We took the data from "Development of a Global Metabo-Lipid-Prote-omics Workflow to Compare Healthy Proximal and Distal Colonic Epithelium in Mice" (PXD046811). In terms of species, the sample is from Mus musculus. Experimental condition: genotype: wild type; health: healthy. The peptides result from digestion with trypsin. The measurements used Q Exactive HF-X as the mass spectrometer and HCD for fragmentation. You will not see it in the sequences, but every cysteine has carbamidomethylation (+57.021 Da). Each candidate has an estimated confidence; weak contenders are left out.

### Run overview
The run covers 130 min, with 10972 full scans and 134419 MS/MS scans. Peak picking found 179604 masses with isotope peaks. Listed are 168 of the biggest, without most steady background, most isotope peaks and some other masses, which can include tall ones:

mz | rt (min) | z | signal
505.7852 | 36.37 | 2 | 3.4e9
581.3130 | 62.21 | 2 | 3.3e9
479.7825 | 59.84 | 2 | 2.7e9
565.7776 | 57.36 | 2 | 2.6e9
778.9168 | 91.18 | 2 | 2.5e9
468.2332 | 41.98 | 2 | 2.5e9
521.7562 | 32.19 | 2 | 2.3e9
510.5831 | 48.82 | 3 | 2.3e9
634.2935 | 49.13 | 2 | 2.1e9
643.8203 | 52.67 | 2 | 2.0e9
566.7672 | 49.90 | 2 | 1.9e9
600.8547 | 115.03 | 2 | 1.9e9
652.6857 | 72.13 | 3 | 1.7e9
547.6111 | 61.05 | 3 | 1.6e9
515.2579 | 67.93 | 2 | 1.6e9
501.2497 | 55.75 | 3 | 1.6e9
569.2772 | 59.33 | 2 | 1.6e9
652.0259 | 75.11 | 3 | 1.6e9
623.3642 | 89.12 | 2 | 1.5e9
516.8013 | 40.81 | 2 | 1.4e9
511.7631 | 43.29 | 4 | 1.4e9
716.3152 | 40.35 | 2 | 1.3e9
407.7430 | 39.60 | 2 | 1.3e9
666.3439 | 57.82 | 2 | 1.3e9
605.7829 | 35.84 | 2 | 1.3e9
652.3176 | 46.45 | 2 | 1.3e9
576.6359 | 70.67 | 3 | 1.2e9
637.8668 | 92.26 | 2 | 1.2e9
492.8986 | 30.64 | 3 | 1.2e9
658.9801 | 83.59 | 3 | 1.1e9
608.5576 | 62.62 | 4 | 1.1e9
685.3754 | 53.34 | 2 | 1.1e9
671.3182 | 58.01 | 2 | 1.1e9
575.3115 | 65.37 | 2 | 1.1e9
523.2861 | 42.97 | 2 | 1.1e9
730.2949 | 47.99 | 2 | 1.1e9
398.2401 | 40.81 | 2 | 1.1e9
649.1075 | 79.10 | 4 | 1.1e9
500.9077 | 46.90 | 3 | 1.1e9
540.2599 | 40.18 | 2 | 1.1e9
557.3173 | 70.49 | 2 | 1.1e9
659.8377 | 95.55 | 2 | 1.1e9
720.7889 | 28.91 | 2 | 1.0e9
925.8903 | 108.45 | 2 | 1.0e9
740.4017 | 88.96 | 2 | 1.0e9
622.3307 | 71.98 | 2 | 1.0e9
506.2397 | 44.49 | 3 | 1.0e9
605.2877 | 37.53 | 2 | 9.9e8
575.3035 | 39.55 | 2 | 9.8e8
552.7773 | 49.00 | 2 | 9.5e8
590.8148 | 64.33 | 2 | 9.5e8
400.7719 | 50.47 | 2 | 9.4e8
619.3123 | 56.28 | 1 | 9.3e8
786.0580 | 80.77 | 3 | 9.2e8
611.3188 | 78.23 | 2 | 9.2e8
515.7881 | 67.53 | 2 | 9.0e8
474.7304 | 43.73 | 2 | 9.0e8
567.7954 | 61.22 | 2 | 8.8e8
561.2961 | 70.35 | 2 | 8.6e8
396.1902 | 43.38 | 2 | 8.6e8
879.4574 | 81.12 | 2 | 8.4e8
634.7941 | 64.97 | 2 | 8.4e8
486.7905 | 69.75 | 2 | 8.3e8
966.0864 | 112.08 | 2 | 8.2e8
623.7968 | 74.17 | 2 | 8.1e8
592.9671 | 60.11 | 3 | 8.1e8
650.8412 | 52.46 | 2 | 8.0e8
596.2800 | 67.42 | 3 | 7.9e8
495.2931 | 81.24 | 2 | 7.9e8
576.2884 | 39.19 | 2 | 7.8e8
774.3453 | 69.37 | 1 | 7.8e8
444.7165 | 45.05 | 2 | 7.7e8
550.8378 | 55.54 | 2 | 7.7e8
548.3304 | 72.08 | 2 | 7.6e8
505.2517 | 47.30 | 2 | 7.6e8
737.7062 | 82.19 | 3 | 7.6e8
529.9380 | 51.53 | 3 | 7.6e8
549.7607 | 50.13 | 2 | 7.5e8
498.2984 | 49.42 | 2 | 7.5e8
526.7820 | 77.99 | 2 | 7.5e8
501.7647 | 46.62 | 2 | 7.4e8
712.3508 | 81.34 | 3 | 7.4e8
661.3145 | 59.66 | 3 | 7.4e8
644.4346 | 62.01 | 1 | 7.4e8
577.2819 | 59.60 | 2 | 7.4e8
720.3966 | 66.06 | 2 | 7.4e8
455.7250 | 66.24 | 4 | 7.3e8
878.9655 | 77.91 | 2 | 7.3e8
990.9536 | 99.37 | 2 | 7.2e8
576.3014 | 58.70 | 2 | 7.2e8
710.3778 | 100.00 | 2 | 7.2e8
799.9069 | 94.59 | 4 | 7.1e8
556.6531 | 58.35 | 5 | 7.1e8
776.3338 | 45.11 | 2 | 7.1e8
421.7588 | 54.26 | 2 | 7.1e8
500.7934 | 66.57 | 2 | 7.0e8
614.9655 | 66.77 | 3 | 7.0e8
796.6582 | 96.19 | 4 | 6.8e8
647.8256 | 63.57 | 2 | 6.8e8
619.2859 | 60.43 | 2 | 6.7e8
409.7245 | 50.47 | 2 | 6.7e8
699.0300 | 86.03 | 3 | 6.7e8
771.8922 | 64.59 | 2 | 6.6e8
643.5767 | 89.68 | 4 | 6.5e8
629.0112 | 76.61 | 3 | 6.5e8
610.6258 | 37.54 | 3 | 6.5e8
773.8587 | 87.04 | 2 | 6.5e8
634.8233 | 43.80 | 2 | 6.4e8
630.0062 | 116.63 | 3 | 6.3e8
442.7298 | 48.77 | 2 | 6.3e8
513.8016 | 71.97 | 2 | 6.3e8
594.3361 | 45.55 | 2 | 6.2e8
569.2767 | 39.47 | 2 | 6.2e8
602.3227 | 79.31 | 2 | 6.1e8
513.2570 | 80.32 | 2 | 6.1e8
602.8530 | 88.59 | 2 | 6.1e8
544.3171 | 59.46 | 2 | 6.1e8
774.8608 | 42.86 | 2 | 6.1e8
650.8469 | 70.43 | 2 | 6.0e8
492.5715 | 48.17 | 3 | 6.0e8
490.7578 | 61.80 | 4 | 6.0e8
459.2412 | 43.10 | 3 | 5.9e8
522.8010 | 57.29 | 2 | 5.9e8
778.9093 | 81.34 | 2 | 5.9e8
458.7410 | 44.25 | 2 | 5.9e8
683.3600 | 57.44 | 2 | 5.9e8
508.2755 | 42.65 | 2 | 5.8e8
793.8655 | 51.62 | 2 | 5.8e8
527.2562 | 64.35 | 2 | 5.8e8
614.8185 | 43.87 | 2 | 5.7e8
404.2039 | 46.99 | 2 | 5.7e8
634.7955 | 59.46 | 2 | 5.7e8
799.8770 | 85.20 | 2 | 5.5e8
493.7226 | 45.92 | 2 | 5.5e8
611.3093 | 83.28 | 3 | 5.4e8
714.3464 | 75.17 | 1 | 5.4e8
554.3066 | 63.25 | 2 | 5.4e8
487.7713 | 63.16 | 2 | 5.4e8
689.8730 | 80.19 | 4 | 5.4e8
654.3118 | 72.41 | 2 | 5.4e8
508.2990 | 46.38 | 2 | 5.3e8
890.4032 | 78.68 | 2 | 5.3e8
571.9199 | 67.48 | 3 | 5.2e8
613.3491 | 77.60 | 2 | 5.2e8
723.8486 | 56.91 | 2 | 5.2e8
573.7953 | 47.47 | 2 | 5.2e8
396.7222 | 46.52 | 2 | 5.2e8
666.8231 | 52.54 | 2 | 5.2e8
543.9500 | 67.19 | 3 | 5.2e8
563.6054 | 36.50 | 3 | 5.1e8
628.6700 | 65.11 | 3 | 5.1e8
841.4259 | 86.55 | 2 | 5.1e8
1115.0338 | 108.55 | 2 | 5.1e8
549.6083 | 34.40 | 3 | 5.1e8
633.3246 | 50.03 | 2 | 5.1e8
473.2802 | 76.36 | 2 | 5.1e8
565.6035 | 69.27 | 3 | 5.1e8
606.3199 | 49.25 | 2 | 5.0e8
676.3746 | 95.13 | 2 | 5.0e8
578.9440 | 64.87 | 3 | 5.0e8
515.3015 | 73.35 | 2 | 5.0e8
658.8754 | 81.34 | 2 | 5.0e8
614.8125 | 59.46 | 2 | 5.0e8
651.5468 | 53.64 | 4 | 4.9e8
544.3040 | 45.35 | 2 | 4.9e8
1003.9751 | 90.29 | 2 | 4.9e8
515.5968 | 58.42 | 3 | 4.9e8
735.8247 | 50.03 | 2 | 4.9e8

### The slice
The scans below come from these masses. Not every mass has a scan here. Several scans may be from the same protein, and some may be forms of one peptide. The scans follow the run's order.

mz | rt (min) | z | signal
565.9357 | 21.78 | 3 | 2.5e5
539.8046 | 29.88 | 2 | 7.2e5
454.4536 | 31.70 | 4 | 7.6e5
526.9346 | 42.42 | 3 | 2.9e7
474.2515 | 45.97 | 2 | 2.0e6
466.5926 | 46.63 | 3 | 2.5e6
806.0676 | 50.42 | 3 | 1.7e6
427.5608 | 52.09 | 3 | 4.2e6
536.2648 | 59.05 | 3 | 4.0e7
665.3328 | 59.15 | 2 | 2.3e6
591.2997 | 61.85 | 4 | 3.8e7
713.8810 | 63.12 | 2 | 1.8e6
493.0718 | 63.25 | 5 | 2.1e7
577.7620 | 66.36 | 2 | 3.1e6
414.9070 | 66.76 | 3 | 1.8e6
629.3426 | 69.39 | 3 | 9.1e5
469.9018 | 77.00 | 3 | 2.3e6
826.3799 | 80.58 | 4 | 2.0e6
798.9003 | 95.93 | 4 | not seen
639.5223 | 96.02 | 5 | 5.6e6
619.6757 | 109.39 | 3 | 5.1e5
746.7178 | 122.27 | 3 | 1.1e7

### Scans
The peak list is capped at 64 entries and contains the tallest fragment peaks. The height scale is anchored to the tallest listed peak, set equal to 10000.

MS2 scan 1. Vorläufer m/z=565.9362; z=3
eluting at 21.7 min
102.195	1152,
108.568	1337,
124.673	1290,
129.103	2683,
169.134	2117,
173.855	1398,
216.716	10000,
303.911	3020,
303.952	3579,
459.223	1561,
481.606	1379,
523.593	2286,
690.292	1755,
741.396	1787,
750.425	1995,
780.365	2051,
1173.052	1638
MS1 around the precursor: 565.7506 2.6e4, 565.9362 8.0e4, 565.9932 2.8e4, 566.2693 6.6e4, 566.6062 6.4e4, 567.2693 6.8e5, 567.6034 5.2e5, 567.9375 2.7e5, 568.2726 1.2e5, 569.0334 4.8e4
Proposed peptide: unassigned

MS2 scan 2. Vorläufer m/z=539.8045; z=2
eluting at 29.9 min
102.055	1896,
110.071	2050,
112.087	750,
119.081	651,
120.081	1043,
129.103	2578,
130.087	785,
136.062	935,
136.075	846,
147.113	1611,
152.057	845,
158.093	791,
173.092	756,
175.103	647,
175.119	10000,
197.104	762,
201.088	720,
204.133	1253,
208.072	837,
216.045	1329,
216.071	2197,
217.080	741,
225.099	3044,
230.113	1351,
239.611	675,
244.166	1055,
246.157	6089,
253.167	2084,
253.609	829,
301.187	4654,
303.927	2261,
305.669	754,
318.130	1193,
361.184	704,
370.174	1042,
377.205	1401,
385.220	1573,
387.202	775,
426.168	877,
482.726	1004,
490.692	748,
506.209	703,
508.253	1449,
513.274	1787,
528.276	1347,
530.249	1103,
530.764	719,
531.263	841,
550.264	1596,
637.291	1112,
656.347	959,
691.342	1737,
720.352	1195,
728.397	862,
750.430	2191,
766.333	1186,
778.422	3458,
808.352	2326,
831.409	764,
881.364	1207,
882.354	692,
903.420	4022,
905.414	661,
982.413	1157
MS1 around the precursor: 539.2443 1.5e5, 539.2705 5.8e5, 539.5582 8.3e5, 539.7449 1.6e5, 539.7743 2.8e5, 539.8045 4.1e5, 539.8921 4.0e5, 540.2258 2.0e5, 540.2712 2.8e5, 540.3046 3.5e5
Proposed peptide: RLDQPPAPGK
Assignment confidence: high
Protein: C-C motif chemokine 21b (Ccl21b, P86792) (or a close relative)
Annotation: y3 = 301.187; b7 = 778.422; y1-H2O = 129.103; a7 = 750.430; b2-NH3 = 253.167; b4 = 513.274; y1 = 147.113; b3 = 385.220; y2 = 204.133; y1-NH3 = 130.087; b5++ = 305.669; R-NH3 immonium = 112.087

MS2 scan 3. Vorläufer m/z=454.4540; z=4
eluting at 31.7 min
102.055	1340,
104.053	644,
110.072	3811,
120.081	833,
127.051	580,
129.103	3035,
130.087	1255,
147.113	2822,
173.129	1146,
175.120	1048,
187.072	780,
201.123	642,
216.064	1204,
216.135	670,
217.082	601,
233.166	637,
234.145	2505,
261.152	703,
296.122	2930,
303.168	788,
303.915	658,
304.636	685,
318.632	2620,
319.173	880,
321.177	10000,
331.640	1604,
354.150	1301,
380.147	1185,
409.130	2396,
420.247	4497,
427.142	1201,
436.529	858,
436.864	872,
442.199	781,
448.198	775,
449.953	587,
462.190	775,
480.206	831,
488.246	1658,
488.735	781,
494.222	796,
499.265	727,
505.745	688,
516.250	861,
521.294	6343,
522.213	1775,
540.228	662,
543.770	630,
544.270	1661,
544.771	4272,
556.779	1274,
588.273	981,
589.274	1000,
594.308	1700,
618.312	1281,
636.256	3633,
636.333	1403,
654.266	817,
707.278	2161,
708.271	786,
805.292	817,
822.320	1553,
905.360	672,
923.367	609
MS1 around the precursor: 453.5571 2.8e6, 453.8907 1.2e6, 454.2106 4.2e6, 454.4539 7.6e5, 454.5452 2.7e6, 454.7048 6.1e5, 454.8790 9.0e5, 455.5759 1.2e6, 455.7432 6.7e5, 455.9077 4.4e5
Proposed peptide: HMSSMEHSEEGLRER
Assignment confidence: low
Protein: BCAS3 microtubule associated cell migration factor (Bcas3, Q8CCN5), if the peptide is right
Annotation: H immonium = 110.072; y8++ = 488.246; E immonium = 102.055; y9++ = 556.779; y1 = 175.120; M immonium = 104.053; prec-H2O++++ = 449.953
Likely interfering peptide: ECHLNADTVSSK [z=3] - y1 = 147.113; y2 = 234.145; y3 = 321.177; y4 = 420.247; b3 = 427.142; y5 = 521.294; b5 = 654.266

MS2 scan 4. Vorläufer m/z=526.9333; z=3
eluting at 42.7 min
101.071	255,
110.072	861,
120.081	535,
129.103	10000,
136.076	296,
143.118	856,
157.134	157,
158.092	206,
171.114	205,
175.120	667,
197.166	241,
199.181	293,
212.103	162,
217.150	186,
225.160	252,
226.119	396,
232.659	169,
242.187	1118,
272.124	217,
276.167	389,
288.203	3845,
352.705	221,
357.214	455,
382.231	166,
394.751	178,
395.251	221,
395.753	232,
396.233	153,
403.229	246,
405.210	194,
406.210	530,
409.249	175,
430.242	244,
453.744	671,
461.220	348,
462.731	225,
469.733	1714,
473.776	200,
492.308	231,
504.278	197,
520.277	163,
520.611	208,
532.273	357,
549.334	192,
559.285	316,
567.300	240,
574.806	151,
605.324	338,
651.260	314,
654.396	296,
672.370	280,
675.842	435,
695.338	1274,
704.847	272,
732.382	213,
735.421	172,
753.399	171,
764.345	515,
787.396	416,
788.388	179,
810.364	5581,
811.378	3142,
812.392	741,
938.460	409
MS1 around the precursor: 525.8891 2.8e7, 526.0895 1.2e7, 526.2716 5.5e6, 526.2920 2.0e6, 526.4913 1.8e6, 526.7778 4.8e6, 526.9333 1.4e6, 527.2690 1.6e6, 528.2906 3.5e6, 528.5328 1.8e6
Proposed peptide: GLNAENSSATFSRPK
Assignment confidence: low
Protein: Pleckstrin homology domain-containing family A member 7 (Plekha7, Q3UIL6), if the peptide is right
Annotation: y1-H2O = 129.103; a2 = 143.118; F immonium = 120.081; y13++ = 704.847; b2 = 171.114; y6 = 735.421
Likely interfering peptide: LKDYEDLR [z=2] - y1 = 175.120; b2 = 242.187; y2 = 288.203; b3 = 357.214; y3 = 403.229; b4 = 520.277; y4 = 532.273; y5 = 695.338; b6 = 764.345; y6 = 810.364; y7 = 938.460

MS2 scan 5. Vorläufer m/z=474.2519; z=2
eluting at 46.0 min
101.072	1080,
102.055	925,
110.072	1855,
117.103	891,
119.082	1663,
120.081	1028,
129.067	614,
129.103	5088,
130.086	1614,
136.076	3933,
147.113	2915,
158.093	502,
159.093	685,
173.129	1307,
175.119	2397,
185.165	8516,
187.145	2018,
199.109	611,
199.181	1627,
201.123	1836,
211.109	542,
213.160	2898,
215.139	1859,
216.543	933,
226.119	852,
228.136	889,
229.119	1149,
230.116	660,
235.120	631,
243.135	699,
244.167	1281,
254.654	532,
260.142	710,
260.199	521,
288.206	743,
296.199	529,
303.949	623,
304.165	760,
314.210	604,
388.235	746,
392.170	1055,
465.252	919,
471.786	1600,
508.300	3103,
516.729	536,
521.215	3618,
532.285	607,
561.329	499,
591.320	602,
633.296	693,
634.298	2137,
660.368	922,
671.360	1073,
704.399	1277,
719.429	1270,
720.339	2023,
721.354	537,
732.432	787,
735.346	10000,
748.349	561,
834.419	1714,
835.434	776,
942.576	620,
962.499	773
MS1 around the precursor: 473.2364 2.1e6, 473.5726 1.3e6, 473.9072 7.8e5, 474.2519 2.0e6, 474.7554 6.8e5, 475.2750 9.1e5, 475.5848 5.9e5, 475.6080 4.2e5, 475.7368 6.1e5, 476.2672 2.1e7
Proposed peptide: LVTIECGR
Assignment confidence: high
Protein: Protein kinase C iota type (Prkci, Q62074)
Annotation: y6 = 735.346; a2 = 185.165; y4 = 521.215; b2 = 213.160; y1 = 175.119; y5 = 634.298; y7 = 834.419; y3 = 392.170; E immonium = 102.055; prec-H2O++ = 465.252; b3 = 314.210; b3-H2O = 296.199; y1-NH3 = 158.093

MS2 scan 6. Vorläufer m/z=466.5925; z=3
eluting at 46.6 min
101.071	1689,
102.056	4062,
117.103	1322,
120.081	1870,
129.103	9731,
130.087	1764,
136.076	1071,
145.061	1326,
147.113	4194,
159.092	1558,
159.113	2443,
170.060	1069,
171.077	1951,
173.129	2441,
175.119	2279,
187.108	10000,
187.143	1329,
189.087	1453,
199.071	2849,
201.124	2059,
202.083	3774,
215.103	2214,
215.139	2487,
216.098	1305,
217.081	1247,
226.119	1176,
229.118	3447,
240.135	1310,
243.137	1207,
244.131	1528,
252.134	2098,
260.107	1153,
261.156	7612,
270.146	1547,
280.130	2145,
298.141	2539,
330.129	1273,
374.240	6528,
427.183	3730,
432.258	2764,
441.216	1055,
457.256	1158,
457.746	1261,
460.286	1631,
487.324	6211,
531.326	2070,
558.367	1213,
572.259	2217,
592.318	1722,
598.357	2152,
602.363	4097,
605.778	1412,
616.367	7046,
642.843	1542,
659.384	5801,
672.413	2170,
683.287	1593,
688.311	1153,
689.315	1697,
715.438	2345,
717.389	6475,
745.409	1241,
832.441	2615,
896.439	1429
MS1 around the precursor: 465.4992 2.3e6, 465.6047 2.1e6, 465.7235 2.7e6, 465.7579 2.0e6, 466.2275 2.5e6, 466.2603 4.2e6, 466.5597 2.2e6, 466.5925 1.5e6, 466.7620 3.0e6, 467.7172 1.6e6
Proposed peptide: ITVEDSDKHLLK
Assignment confidence: fairly high
Protein: Mitochondrial disaggregase (Clpb, Q60649)
Annotation: y1-H2O = 129.103; y1 = 147.113; E immonium = 102.056; b2 = 215.139; y1-NH3 = 130.087; y10++ = 592.318; y11++ = 642.843; y3++ = 187.143

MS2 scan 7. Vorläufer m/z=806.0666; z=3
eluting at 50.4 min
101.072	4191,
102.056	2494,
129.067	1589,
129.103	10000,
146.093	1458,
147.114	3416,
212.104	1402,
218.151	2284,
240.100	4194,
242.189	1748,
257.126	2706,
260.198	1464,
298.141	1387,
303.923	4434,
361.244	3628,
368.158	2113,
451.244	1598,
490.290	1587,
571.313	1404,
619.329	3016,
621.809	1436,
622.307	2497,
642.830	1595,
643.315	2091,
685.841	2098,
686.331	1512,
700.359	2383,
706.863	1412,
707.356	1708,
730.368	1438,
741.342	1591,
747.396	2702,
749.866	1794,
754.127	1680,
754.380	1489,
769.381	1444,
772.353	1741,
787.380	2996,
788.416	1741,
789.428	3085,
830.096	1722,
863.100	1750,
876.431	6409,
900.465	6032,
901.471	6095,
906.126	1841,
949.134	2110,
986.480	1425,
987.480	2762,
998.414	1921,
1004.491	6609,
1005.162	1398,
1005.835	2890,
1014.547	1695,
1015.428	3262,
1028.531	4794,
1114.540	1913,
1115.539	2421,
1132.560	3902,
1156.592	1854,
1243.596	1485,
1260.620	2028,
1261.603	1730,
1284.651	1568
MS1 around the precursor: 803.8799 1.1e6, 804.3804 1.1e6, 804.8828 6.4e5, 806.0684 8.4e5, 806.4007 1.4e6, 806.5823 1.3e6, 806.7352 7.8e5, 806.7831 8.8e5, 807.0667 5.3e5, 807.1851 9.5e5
Proposed peptide: LKEAEESLQQQQQEQEETLK
Assignment confidence: high
Protein: GRIP1-associated protein 1 (Gripap1, Q8VD04)
Annotation: y1-H2O = 129.103; y8 = 1004.491; y7 = 876.431; b8 M+1 = 901.471; b8 = 900.465; b9 = 1028.531; Q immonium = 101.072; y9 = 1132.560; y3 = 361.244; y1 = 147.114; y5 = 619.329; b7 = 787.380; y8-NH3 = 987.480; internal-QQ = 257.126; y6 = 747.396; y10-NH3++ = 622.307; E immonium = 102.056; y9-NH3 = 1115.539; b6 = 700.359; y11-H2O++ = 685.841; y10 = 1260.620; y9-H2O = 1114.540; b10 = 1156.592; y12-H2O++ = 749.866; b2 = 242.189; b11++ = 642.830; y4 = 490.290; b11 = 1284.651; y11-NH3++ = 686.331; y10-NH3 = 1243.596; y2 = 260.198; b7-H2O = 769.381; y6-NH3 = 730.368; y10-H2O++ = 621.809; y8-H2O = 986.480; b12++ = 706.863; b5 = 571.313

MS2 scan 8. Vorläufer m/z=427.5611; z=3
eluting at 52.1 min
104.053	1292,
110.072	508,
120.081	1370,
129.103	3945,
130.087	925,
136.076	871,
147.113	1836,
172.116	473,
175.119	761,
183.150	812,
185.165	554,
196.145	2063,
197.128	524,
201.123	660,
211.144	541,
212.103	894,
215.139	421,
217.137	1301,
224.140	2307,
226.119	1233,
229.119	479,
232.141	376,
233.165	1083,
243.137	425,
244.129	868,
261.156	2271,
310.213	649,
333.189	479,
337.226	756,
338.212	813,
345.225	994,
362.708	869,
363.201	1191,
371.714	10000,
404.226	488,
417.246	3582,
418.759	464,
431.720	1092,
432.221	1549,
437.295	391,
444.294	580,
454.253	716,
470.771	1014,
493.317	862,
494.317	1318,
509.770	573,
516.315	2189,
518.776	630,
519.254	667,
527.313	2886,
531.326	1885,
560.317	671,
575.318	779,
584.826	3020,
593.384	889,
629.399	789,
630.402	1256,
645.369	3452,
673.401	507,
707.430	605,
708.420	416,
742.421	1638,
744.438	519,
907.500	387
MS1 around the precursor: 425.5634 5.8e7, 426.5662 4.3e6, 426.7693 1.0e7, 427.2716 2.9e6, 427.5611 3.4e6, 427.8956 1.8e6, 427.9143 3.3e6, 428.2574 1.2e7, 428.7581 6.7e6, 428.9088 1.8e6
Proposed peptide: MLEYALKQER
Assignment confidence: fairly high
Protein: Striatin (Strn, O55106) (or a close relative)
Annotation: y3 = 432.221; a2 = 217.137; M immonium = 104.053; Y immonium = 136.076; y9++ = 575.318; y1 = 175.119; y7++ = 454.253; y4 = 560.317; y8++ = 518.776; y8-H2O++ = 509.770; y6 = 744.438; y5 = 673.401; y7 = 907.500
Likely interfering peptide: LPNSVLGR [z=2] - b2 = 211.144; y2 = 232.141; y3 = 345.225; y4 = 444.294; y5 = 531.326; y6 = 645.369; y7 = 742.421

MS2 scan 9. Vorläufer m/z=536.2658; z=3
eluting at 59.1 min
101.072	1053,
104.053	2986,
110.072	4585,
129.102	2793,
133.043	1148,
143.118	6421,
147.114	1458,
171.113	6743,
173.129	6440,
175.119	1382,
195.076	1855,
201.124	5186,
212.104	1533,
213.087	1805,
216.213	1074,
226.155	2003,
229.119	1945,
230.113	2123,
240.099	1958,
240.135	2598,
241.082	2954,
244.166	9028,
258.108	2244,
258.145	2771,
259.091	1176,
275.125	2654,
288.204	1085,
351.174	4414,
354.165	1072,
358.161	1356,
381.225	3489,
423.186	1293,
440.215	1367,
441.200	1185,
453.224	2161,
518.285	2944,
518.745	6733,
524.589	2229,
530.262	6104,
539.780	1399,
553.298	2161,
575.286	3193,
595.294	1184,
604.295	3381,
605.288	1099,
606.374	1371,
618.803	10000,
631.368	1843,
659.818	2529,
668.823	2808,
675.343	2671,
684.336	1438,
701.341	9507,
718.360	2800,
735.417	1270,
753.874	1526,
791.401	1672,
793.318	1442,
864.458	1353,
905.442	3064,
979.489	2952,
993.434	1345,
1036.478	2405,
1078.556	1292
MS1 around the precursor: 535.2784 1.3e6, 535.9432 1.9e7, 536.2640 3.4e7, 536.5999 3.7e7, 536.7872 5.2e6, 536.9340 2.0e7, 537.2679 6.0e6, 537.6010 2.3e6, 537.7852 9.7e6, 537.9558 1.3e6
Proposed peptide: QEISIMNCLHHPK
Assignment confidence: high
Protein: Myosin light chain kinase, smooth muscle (Mylk, Q6PDN3)
Annotation: y10++ = 618.803; y2 = 244.166; y8++ = 518.745; internal-IS-CO = 173.129; prec-H2O+++ = 530.262; internal-IS = 201.124; H immonium = 110.072; y3 = 381.225; y9++ = 575.286; y7 = 905.442; M immonium = 104.053; b2-NH3 = 241.082; y4 = 518.285; y1-H2O = 129.102; y11++ = 675.343; internal-HH = 275.125; y8 = 1036.478; b2 = 258.108; y7++ = 453.224; b5-H2O = 553.298; a2 = 230.113; y2-H2O = 226.155; b2-H2O = 240.099; y5 = 631.368; y6 = 791.401; y1 = 147.114; b6-H2O = 684.336; b4-H2O = 440.215; b4-NH3 = 441.200; C(cam) immonium = 133.043; b3-NH3 = 354.165; a1 = 101.072

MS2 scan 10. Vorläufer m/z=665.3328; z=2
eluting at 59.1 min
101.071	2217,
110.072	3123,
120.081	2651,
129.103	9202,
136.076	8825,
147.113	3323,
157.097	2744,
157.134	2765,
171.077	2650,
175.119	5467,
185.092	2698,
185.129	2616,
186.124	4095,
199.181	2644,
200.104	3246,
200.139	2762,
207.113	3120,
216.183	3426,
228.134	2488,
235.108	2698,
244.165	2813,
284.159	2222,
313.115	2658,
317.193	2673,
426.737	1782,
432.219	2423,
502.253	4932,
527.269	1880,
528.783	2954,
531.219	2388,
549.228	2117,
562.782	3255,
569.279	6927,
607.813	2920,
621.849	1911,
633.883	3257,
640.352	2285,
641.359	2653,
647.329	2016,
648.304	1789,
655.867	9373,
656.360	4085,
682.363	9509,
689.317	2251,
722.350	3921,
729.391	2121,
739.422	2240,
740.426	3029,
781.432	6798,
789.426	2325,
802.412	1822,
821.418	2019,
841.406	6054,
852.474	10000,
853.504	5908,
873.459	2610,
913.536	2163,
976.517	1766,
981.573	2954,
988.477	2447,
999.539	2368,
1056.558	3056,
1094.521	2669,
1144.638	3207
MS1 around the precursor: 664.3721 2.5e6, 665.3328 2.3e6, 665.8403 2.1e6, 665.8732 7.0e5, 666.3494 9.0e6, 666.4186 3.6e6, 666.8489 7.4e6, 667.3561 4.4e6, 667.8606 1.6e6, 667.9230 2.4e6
Proposed peptide: DGTGFAVIHDAAR
Assignment confidence: high
Protein: Cyclin-dependent kinase 4 inhibitor C (Cdkn2c, Q60772)
Annotation: y8 = 852.474; y6 = 682.363; y5 = 569.279; y7 = 781.432; y1 = 175.119; H immonium = 110.072; y10 = 1056.558; y10++ = 528.783; y12++ = 607.813; y3 = 317.193; b4-H2O = 313.115; F immonium = 120.081; y4 = 432.219; b6-H2O = 531.219; y9 = 999.539; b6 = 549.228; b7 = 648.304; y8++ = 426.737

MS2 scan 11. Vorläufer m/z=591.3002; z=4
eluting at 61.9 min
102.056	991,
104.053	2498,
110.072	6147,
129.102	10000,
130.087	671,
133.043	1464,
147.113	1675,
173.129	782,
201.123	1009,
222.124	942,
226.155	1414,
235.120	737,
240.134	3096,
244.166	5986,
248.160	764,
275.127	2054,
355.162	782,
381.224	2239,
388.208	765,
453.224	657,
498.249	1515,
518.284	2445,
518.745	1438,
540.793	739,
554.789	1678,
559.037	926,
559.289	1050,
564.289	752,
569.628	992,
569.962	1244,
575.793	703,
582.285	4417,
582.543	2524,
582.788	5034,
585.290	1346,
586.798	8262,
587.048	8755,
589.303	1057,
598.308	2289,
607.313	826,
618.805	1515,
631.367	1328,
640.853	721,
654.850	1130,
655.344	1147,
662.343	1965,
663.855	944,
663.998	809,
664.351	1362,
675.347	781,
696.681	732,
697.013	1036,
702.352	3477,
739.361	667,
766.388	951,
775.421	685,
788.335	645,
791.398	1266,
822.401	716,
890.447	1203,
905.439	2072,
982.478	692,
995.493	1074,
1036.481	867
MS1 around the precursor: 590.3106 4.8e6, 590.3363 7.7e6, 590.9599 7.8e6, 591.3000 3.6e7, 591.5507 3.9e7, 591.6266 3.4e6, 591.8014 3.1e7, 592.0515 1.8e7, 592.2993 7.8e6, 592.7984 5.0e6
Against scan 9, this peptide measures about 755.40 Da heavier. The peaks in common include that scan's y5, y6, y7, y7++, y8, y8++, y10++ and y11++.
Proposed peptide: EKDNIRQEISIMNCLHHPK
Assignment confidence: high
Protein: Myosin light chain kinase, smooth muscle (Mylk, Q6PDN3)
Annotation: y1-H2O = 129.102; prec-NH3++++ = 587.048; prec-H2O++++ = 586.798; H immonium = 110.072; y2 = 244.166; b5-H2O = 582.285; y17+++ = 702.352; b2-H2O = 240.134; M immonium = 104.053; y4 = 518.284; b10-H2O++ = 598.308; y3 = 381.224; y7 = 905.439; internal-HH = 275.127; b9-H2O++ = 554.789; y1 = 147.113; b8-H2O++ = 498.249; y10++ = 618.805; C(cam) immonium = 133.043; y8++ = 518.745; y2-H2O = 226.155; b11++ M+1 = 664.351; y5 = 631.367; y6 = 791.398; b11-NH3++ = 655.344; b11-H2O++ = 654.850; y18++++ M+1 = 559.289; internal-IS = 201.123; a1 = 102.056; b11++ = 663.855; y18++++ = 559.037; y8 = 1036.481; b10++ = 607.313; internal-IS-CO = 173.129; b3-H2O = 355.162; y11++ = 675.347; internal-LHH = 388.208; internal-HP = 235.120; b16-H2O++ = 982.478; y1-NH3 = 130.087; b18+++ = 739.361; y7++ = 453.224

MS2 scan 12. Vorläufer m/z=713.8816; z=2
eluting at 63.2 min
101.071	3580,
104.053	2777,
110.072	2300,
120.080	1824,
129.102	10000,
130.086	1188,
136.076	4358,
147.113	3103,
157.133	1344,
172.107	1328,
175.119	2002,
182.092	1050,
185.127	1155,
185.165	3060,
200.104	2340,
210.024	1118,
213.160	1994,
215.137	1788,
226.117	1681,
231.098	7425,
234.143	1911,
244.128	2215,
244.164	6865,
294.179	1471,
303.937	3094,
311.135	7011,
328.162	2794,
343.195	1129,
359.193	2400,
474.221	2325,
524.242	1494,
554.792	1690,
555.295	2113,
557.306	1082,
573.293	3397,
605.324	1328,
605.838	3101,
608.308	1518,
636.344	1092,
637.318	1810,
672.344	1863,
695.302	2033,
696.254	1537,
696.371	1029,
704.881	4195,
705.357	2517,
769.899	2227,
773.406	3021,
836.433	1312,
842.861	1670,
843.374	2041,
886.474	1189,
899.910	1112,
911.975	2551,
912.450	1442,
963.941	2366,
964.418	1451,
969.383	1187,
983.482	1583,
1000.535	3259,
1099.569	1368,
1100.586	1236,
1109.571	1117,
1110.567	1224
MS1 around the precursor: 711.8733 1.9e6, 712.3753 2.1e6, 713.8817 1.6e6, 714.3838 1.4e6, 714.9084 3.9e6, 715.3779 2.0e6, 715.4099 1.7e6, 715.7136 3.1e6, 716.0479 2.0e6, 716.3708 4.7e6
Proposed peptide: QAQVNLTVVDKPD
Assignment confidence: high
Protein: Myosin light chain kinase, smooth muscle (Mylk, Q6PDN3)
Annotation: y2 = 231.098; b3-NH3 = 311.135; prec-H2O++ = 704.881; a1 = 101.071; y5 = 573.293; y9 = 1000.535; y7 = 773.406; b3 = 328.162; y3 = 359.193; b2 = 200.104; y4 = 474.221; b5-NH3 = 524.242; a2 = 172.107; y11-H2O++ = 605.324; b6-H2O = 636.344; b2-H2O = 182.092

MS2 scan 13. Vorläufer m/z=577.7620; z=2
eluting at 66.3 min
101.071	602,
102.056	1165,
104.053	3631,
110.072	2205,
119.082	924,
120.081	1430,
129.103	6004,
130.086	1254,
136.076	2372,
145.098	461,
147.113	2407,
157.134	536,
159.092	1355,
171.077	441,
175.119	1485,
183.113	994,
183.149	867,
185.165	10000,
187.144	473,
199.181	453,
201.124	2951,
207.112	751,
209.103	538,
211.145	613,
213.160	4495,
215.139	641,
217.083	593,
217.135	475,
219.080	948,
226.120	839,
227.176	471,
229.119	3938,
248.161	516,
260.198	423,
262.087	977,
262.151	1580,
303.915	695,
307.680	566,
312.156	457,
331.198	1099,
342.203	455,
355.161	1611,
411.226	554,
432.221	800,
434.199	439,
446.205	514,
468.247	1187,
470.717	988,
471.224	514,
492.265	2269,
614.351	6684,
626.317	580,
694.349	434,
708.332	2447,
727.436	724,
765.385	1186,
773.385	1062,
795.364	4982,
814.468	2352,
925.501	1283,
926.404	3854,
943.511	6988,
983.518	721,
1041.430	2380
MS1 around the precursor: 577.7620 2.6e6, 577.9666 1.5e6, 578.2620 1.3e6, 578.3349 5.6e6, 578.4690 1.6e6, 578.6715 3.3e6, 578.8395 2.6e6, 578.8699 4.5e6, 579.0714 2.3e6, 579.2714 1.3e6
Proposed peptide: LDMSEFQER
Assignment confidence: high
Protein: Mitochondrial disaggregase (Clpb, Q60649)
Annotation: y6 = 795.364; b2 = 229.119; y7 = 926.404; M immonium = 104.053; a2 = 201.124; y5 = 708.332; y8 = 1041.430; y1 = 175.119; F immonium = 120.081; E immonium = 102.056; y3 = 432.221; Q immonium = 101.071
Likely interfering peptide: LVESLPQEIK [z=2] - y1 = 147.113; b2 = 213.160; y2 = 260.198; b3 = 342.203; y5 = 614.351; y6 = 727.436; y7 = 814.468; y8 = 943.511

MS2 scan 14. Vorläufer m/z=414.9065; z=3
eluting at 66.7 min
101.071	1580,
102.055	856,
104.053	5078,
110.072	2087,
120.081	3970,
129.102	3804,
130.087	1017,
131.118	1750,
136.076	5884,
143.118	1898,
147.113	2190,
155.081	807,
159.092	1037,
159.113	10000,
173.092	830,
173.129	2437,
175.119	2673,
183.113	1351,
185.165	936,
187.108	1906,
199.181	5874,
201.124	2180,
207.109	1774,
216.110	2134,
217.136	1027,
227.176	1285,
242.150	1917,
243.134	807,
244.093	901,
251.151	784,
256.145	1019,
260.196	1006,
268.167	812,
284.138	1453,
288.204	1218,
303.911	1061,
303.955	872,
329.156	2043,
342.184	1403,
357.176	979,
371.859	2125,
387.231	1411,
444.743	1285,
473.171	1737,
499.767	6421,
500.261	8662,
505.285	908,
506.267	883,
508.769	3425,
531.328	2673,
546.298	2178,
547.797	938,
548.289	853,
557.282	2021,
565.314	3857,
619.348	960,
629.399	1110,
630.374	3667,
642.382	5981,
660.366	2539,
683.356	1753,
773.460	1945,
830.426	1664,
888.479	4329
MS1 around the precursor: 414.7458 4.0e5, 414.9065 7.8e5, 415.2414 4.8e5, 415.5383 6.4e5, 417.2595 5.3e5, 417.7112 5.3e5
Proposed peptide: ILQDLEDKIR
Assignment confidence: high
Protein: Pleckstrin homology domain-containing family A member 7 (Plekha7, Q3UIL6)
Annotation: y8-NH3++ = 500.261; y8-H2O++ = 499.767; a2 = 199.181; y7 = 888.479; y9++ = 565.314; y8++ = 508.769; y1 = 175.119; y4 = 531.328; y5 = 660.366; y6 = 773.460; Q immonium = 101.071; y6++ = 387.231; b2 = 227.176; y7++ = 444.743; y2 = 288.204; internal-LQD = 357.176; E immonium = 102.055

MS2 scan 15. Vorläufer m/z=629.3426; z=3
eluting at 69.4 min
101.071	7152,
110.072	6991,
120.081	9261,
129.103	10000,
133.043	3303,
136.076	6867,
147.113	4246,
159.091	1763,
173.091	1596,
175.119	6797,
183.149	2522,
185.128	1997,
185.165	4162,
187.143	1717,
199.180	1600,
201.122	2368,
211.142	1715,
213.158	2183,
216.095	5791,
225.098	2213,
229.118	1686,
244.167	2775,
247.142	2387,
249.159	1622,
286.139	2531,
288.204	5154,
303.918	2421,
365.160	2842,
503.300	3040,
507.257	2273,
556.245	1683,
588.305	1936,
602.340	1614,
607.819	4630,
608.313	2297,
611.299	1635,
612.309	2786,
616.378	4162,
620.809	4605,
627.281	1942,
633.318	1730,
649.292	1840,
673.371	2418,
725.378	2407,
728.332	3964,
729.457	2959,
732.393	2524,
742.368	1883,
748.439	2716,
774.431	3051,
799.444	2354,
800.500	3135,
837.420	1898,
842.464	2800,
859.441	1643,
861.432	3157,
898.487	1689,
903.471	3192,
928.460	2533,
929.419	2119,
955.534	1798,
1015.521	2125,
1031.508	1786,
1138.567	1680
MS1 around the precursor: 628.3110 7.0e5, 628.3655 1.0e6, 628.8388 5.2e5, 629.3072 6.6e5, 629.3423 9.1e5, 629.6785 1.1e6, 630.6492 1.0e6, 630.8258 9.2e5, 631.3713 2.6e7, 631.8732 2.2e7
Proposed peptide: VISHPTLPISITAHEDR
Assignment confidence: high
Protein: Striatin (Strn, O55106)
Annotation: H immonium = 110.072; y1 = 175.119; a2 = 185.165; y6 = 728.332; b7 = 748.439; y8 = 928.460; y13++ = 725.378; b2 = 213.158; y5 = 627.281; y15++ = 837.420; y4 = 556.245; y10 = 1138.567

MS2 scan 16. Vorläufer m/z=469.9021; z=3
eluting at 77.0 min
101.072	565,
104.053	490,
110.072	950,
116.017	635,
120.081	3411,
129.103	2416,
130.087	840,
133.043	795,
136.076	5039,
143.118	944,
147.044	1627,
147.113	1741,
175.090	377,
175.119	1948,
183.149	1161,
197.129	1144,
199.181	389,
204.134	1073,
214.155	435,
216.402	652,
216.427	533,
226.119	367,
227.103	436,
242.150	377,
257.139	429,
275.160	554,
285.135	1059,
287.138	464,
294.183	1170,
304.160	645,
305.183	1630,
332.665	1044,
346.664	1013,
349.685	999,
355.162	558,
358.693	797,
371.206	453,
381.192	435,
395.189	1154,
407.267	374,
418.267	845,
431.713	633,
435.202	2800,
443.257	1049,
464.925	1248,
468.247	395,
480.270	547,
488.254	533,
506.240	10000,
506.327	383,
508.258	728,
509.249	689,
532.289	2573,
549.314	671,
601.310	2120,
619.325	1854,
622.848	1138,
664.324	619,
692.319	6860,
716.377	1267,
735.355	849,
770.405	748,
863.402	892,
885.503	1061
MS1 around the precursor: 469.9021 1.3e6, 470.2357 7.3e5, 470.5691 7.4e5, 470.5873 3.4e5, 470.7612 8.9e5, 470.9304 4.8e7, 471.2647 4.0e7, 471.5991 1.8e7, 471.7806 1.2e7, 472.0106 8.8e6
Proposed peptide: FRLDCPLAMER
Assignment confidence: high
Protein: Vacuolar protein sorting-associated protein 28 homolog (Vps28, Q9D1C8)
Annotation: y4 = 506.240; b5 = 692.319; F immonium = 120.081; y3 = 435.202; b4 = 532.289; y5-H2O = 601.310; y1 = 175.119; y5 = 619.325; y6 = 716.377; b6++ = 395.189; b5++ = 346.664; y6-H2O++ = 349.685; y6++ = 358.693; C(cam) immonium = 133.043; y2 = 304.160; a5 = 664.324; M immonium = 104.053; y2-NH3 = 287.138

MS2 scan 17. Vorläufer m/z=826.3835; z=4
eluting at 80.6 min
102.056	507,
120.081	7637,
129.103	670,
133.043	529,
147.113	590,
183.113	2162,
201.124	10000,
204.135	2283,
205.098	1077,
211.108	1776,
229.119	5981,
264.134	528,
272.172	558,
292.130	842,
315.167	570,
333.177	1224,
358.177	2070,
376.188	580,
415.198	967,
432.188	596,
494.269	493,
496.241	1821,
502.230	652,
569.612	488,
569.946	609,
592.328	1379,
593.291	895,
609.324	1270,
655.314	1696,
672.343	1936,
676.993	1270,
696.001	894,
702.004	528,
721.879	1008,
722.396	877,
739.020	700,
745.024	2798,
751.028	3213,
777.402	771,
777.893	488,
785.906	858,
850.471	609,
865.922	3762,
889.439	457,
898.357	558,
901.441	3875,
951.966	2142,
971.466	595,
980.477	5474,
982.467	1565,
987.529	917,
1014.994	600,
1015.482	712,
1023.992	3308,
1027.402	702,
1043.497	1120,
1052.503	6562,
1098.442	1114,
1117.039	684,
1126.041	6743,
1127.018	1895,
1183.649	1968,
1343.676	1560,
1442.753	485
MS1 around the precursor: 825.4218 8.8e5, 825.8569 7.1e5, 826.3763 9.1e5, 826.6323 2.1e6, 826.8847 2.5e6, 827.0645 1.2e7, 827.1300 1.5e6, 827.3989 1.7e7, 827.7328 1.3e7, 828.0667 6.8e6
Proposed peptide: HIDIHPENTHILDGNAADLQAECDAFEEK
Assignment confidence: fairly high
Protein: Glucosamine-6-phosphate deaminase 1 (Gnpda1, O88958)
Annotation: F immonium = 120.081; b18+++ = 655.314; b18++ = 982.467; y9 = 1098.442; b16+++ = 593.291; y8 = 1027.402; y1-H2O = 129.103; b15+++ M+1 = 569.946; y1 = 147.113; y7 = 898.357; C(cam) immonium = 133.043; E immonium = 102.056; b15+++ = 569.612; b16++ = 889.439

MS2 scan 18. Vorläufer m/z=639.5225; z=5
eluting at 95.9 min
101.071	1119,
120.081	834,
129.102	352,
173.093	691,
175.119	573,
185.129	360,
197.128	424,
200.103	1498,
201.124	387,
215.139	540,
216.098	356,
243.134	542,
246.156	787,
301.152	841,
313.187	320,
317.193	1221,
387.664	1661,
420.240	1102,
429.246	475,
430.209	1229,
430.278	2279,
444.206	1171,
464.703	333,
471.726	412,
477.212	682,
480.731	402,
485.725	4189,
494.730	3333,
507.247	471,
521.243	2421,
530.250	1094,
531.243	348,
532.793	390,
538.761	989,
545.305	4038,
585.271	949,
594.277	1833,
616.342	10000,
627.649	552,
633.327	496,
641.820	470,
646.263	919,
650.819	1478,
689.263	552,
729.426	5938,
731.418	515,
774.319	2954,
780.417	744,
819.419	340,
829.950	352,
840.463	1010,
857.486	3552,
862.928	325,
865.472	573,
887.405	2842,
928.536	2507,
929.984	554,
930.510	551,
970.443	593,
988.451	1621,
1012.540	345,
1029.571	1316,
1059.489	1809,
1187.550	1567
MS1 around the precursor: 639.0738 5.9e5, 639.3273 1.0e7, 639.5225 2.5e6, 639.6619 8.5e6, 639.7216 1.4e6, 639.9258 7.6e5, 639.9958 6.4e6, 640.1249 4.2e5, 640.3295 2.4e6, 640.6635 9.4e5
Proposed peptide: LESEDDVSQAFLEAVAEEKPHVKPYFSK with an M+1 precursor
Assignment confidence: low
Protein: Myosin light chain kinase, smooth muscle (Mylk, Q6PDN3), if the peptide is right
Annotation: Q immonium = 101.071; F immonium = 120.081; y13++ = 780.417; y15++ = 865.472; y16++ = 929.984; b6 = 689.263; b2 = 243.134; a2 = 215.139; y1-H2O = 129.102; y14++ = 829.950

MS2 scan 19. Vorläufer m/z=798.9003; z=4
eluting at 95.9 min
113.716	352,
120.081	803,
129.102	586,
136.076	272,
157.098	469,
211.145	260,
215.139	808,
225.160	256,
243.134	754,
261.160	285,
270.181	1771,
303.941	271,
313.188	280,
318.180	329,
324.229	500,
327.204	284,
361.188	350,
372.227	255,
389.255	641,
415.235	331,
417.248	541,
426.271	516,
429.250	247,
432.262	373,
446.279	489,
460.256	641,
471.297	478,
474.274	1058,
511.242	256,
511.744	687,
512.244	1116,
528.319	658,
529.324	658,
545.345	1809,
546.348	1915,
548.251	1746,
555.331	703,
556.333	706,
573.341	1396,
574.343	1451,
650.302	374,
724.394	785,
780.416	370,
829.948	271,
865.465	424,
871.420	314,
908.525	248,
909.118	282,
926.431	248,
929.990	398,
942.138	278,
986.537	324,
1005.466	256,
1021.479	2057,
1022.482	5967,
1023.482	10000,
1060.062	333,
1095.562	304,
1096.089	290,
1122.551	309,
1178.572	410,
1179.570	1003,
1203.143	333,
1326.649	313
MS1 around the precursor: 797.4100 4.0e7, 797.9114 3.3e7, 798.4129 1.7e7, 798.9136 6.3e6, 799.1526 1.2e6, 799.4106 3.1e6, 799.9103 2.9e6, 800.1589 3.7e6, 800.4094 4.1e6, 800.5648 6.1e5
Proposed peptide: LESEDDVSQAFLEAVAEEKPHVKPYFSK
Assignment confidence: fairly high
Protein: Myosin light chain kinase, smooth muscle (Mylk, Q6PDN3)
Annotation: a2 = 215.139; F immonium = 120.081; b2 = 243.134; y1-H2O = 129.102; y15++ = 865.465; y16++ = 929.990; y13++ = 780.416; y21++ = 1203.143; y18++ = 1060.062; y17++ = 986.537; Y immonium = 136.076; y14++ = 829.948
Likely interfering peptide: GVLFGVPGAFTPGCSK [z=2] - b2 = 157.098; b3 = 270.181; b4 = 417.248; b5 = 474.274; y5 = 548.251; b6 = 573.341; y10 = 1021.479

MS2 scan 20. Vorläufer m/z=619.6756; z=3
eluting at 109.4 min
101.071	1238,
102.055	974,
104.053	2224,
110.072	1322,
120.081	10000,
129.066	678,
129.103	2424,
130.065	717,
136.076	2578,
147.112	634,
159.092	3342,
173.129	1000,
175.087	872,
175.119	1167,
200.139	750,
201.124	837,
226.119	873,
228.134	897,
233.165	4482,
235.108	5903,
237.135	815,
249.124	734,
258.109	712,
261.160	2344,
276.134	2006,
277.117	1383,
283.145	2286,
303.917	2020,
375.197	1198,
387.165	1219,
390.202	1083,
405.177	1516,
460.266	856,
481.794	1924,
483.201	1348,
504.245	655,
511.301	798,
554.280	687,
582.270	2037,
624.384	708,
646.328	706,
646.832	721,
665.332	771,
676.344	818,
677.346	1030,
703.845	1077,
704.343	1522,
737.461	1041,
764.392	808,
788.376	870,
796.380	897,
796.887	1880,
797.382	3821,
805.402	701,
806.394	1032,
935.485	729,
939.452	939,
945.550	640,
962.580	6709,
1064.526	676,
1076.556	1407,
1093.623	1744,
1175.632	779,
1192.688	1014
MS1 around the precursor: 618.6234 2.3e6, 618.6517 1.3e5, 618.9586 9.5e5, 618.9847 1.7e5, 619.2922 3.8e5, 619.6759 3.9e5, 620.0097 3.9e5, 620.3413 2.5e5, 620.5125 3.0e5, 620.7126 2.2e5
Proposed peptide: IFEFQVMPQLLNHLK
Assignment confidence: high
Protein: Programmed cell death protein 2 (Pdcd2, P46718)
Annotation: F immonium = 120.081; y8 = 962.580; a2 = 233.165; y1-H2O = 129.103; b2 = 261.160; M immonium = 104.053; y8++ = 481.794; y9 = 1093.623; internal-EFQ = 405.177; H immonium = 110.072; Q immonium = 101.071; internal-EFQ-H2O = 387.165; b3 = 390.202; y6 = 737.461; y10 = 1192.688; E immonium = 102.055; b6 = 764.392; y4 = 511.301; b5 = 665.332; y5 = 624.384; internal-EFQV = 504.245; y8-NH3 = 945.550; y1 = 147.112

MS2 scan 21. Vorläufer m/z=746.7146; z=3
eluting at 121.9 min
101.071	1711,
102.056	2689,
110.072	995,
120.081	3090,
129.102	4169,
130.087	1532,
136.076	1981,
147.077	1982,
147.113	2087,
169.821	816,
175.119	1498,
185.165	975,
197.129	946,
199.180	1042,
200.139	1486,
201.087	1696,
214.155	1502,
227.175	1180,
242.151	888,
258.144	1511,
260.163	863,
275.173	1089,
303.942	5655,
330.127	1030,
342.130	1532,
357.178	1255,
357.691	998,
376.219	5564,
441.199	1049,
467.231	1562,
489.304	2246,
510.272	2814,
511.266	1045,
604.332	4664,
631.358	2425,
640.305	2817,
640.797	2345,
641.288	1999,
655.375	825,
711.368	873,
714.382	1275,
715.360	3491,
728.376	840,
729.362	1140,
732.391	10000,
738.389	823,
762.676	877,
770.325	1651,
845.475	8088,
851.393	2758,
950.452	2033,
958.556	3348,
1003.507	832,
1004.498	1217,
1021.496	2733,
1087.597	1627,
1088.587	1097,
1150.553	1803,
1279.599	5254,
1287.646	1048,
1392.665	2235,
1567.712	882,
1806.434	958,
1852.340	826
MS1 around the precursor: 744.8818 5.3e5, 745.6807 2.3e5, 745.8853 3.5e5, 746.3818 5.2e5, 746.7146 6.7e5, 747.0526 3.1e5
Proposed peptide: not identified

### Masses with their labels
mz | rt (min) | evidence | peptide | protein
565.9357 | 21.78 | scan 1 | unknown | -
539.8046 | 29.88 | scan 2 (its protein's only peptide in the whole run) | RLDQPPAPGK | Ccl21b (or a close relative) (rests on one peptide)
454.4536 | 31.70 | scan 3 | HMSSMEHSEEGLRER (uncertain) | Bcas3, if the peptide is right
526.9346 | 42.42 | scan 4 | GLNAENSSATFSRPK (uncertain) | Plekha7, if the peptide is right
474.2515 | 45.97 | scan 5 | LVTIECGR | Prkci
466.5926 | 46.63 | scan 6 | ITVEDSDKHLLK | Clpb
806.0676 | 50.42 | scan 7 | LKEAEESLQQQQQEQEETLK | Gripap1
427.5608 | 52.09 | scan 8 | MLEYALKQER | Strn (or a close relative)
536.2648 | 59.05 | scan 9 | QEISIMNCLHHPK | Mylk
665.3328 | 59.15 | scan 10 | DGTGFAVIHDAAR | Cdkn2c
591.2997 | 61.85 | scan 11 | EKDNIRQEISIMNCLHHPK | Mylk
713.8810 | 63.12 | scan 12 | QAQVNLTVVDKPD | Mylk
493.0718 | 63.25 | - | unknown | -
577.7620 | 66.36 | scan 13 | LDMSEFQER | Clpb
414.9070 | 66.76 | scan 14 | ILQDLEDKIR | Plekha7
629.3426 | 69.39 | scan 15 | VISHPTLPISITAHEDR | Strn
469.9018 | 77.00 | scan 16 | FRLDCPLAMER | Vps28
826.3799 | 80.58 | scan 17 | HIDIHPENTHILDGNAADLQAECDAFEEK | Gnpda1
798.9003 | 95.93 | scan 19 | LESEDDVSQAFLEAVAEEKPHVKPYFSK | Mylk
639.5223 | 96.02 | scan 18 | LESEDDVSQAFLEAVAEEKPHVKPYFSK with an M+1 precursor (uncertain) | Mylk, if the peptide is right
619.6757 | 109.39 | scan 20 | IFEFQVMPQLLNHLK | Pdcd2
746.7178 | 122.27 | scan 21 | unknown | -

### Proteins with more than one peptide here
- Scans 6 and 13: 2 peptides of Mitochondrial disaggregase (Clpb, Q60649). These scans cover residues 379-387 and 621-632 of its 677 residues.
- Scans 8 and 15: 2 peptides of Striatin (Strn, O55106). These scans cover residues 104-113 and 670-686 of its 780 residues. 1 of the peptides could also come from a close relative.
- Scans 9, 11, 12 and 19: 4 peptides of Myosin light chain kinase, smooth muscle (Mylk, Q6PDN3). These scans cover residues 1342-1354, 1524-1542 and 1808-1835 of its 1941 residues. Scan 18 may belong here too.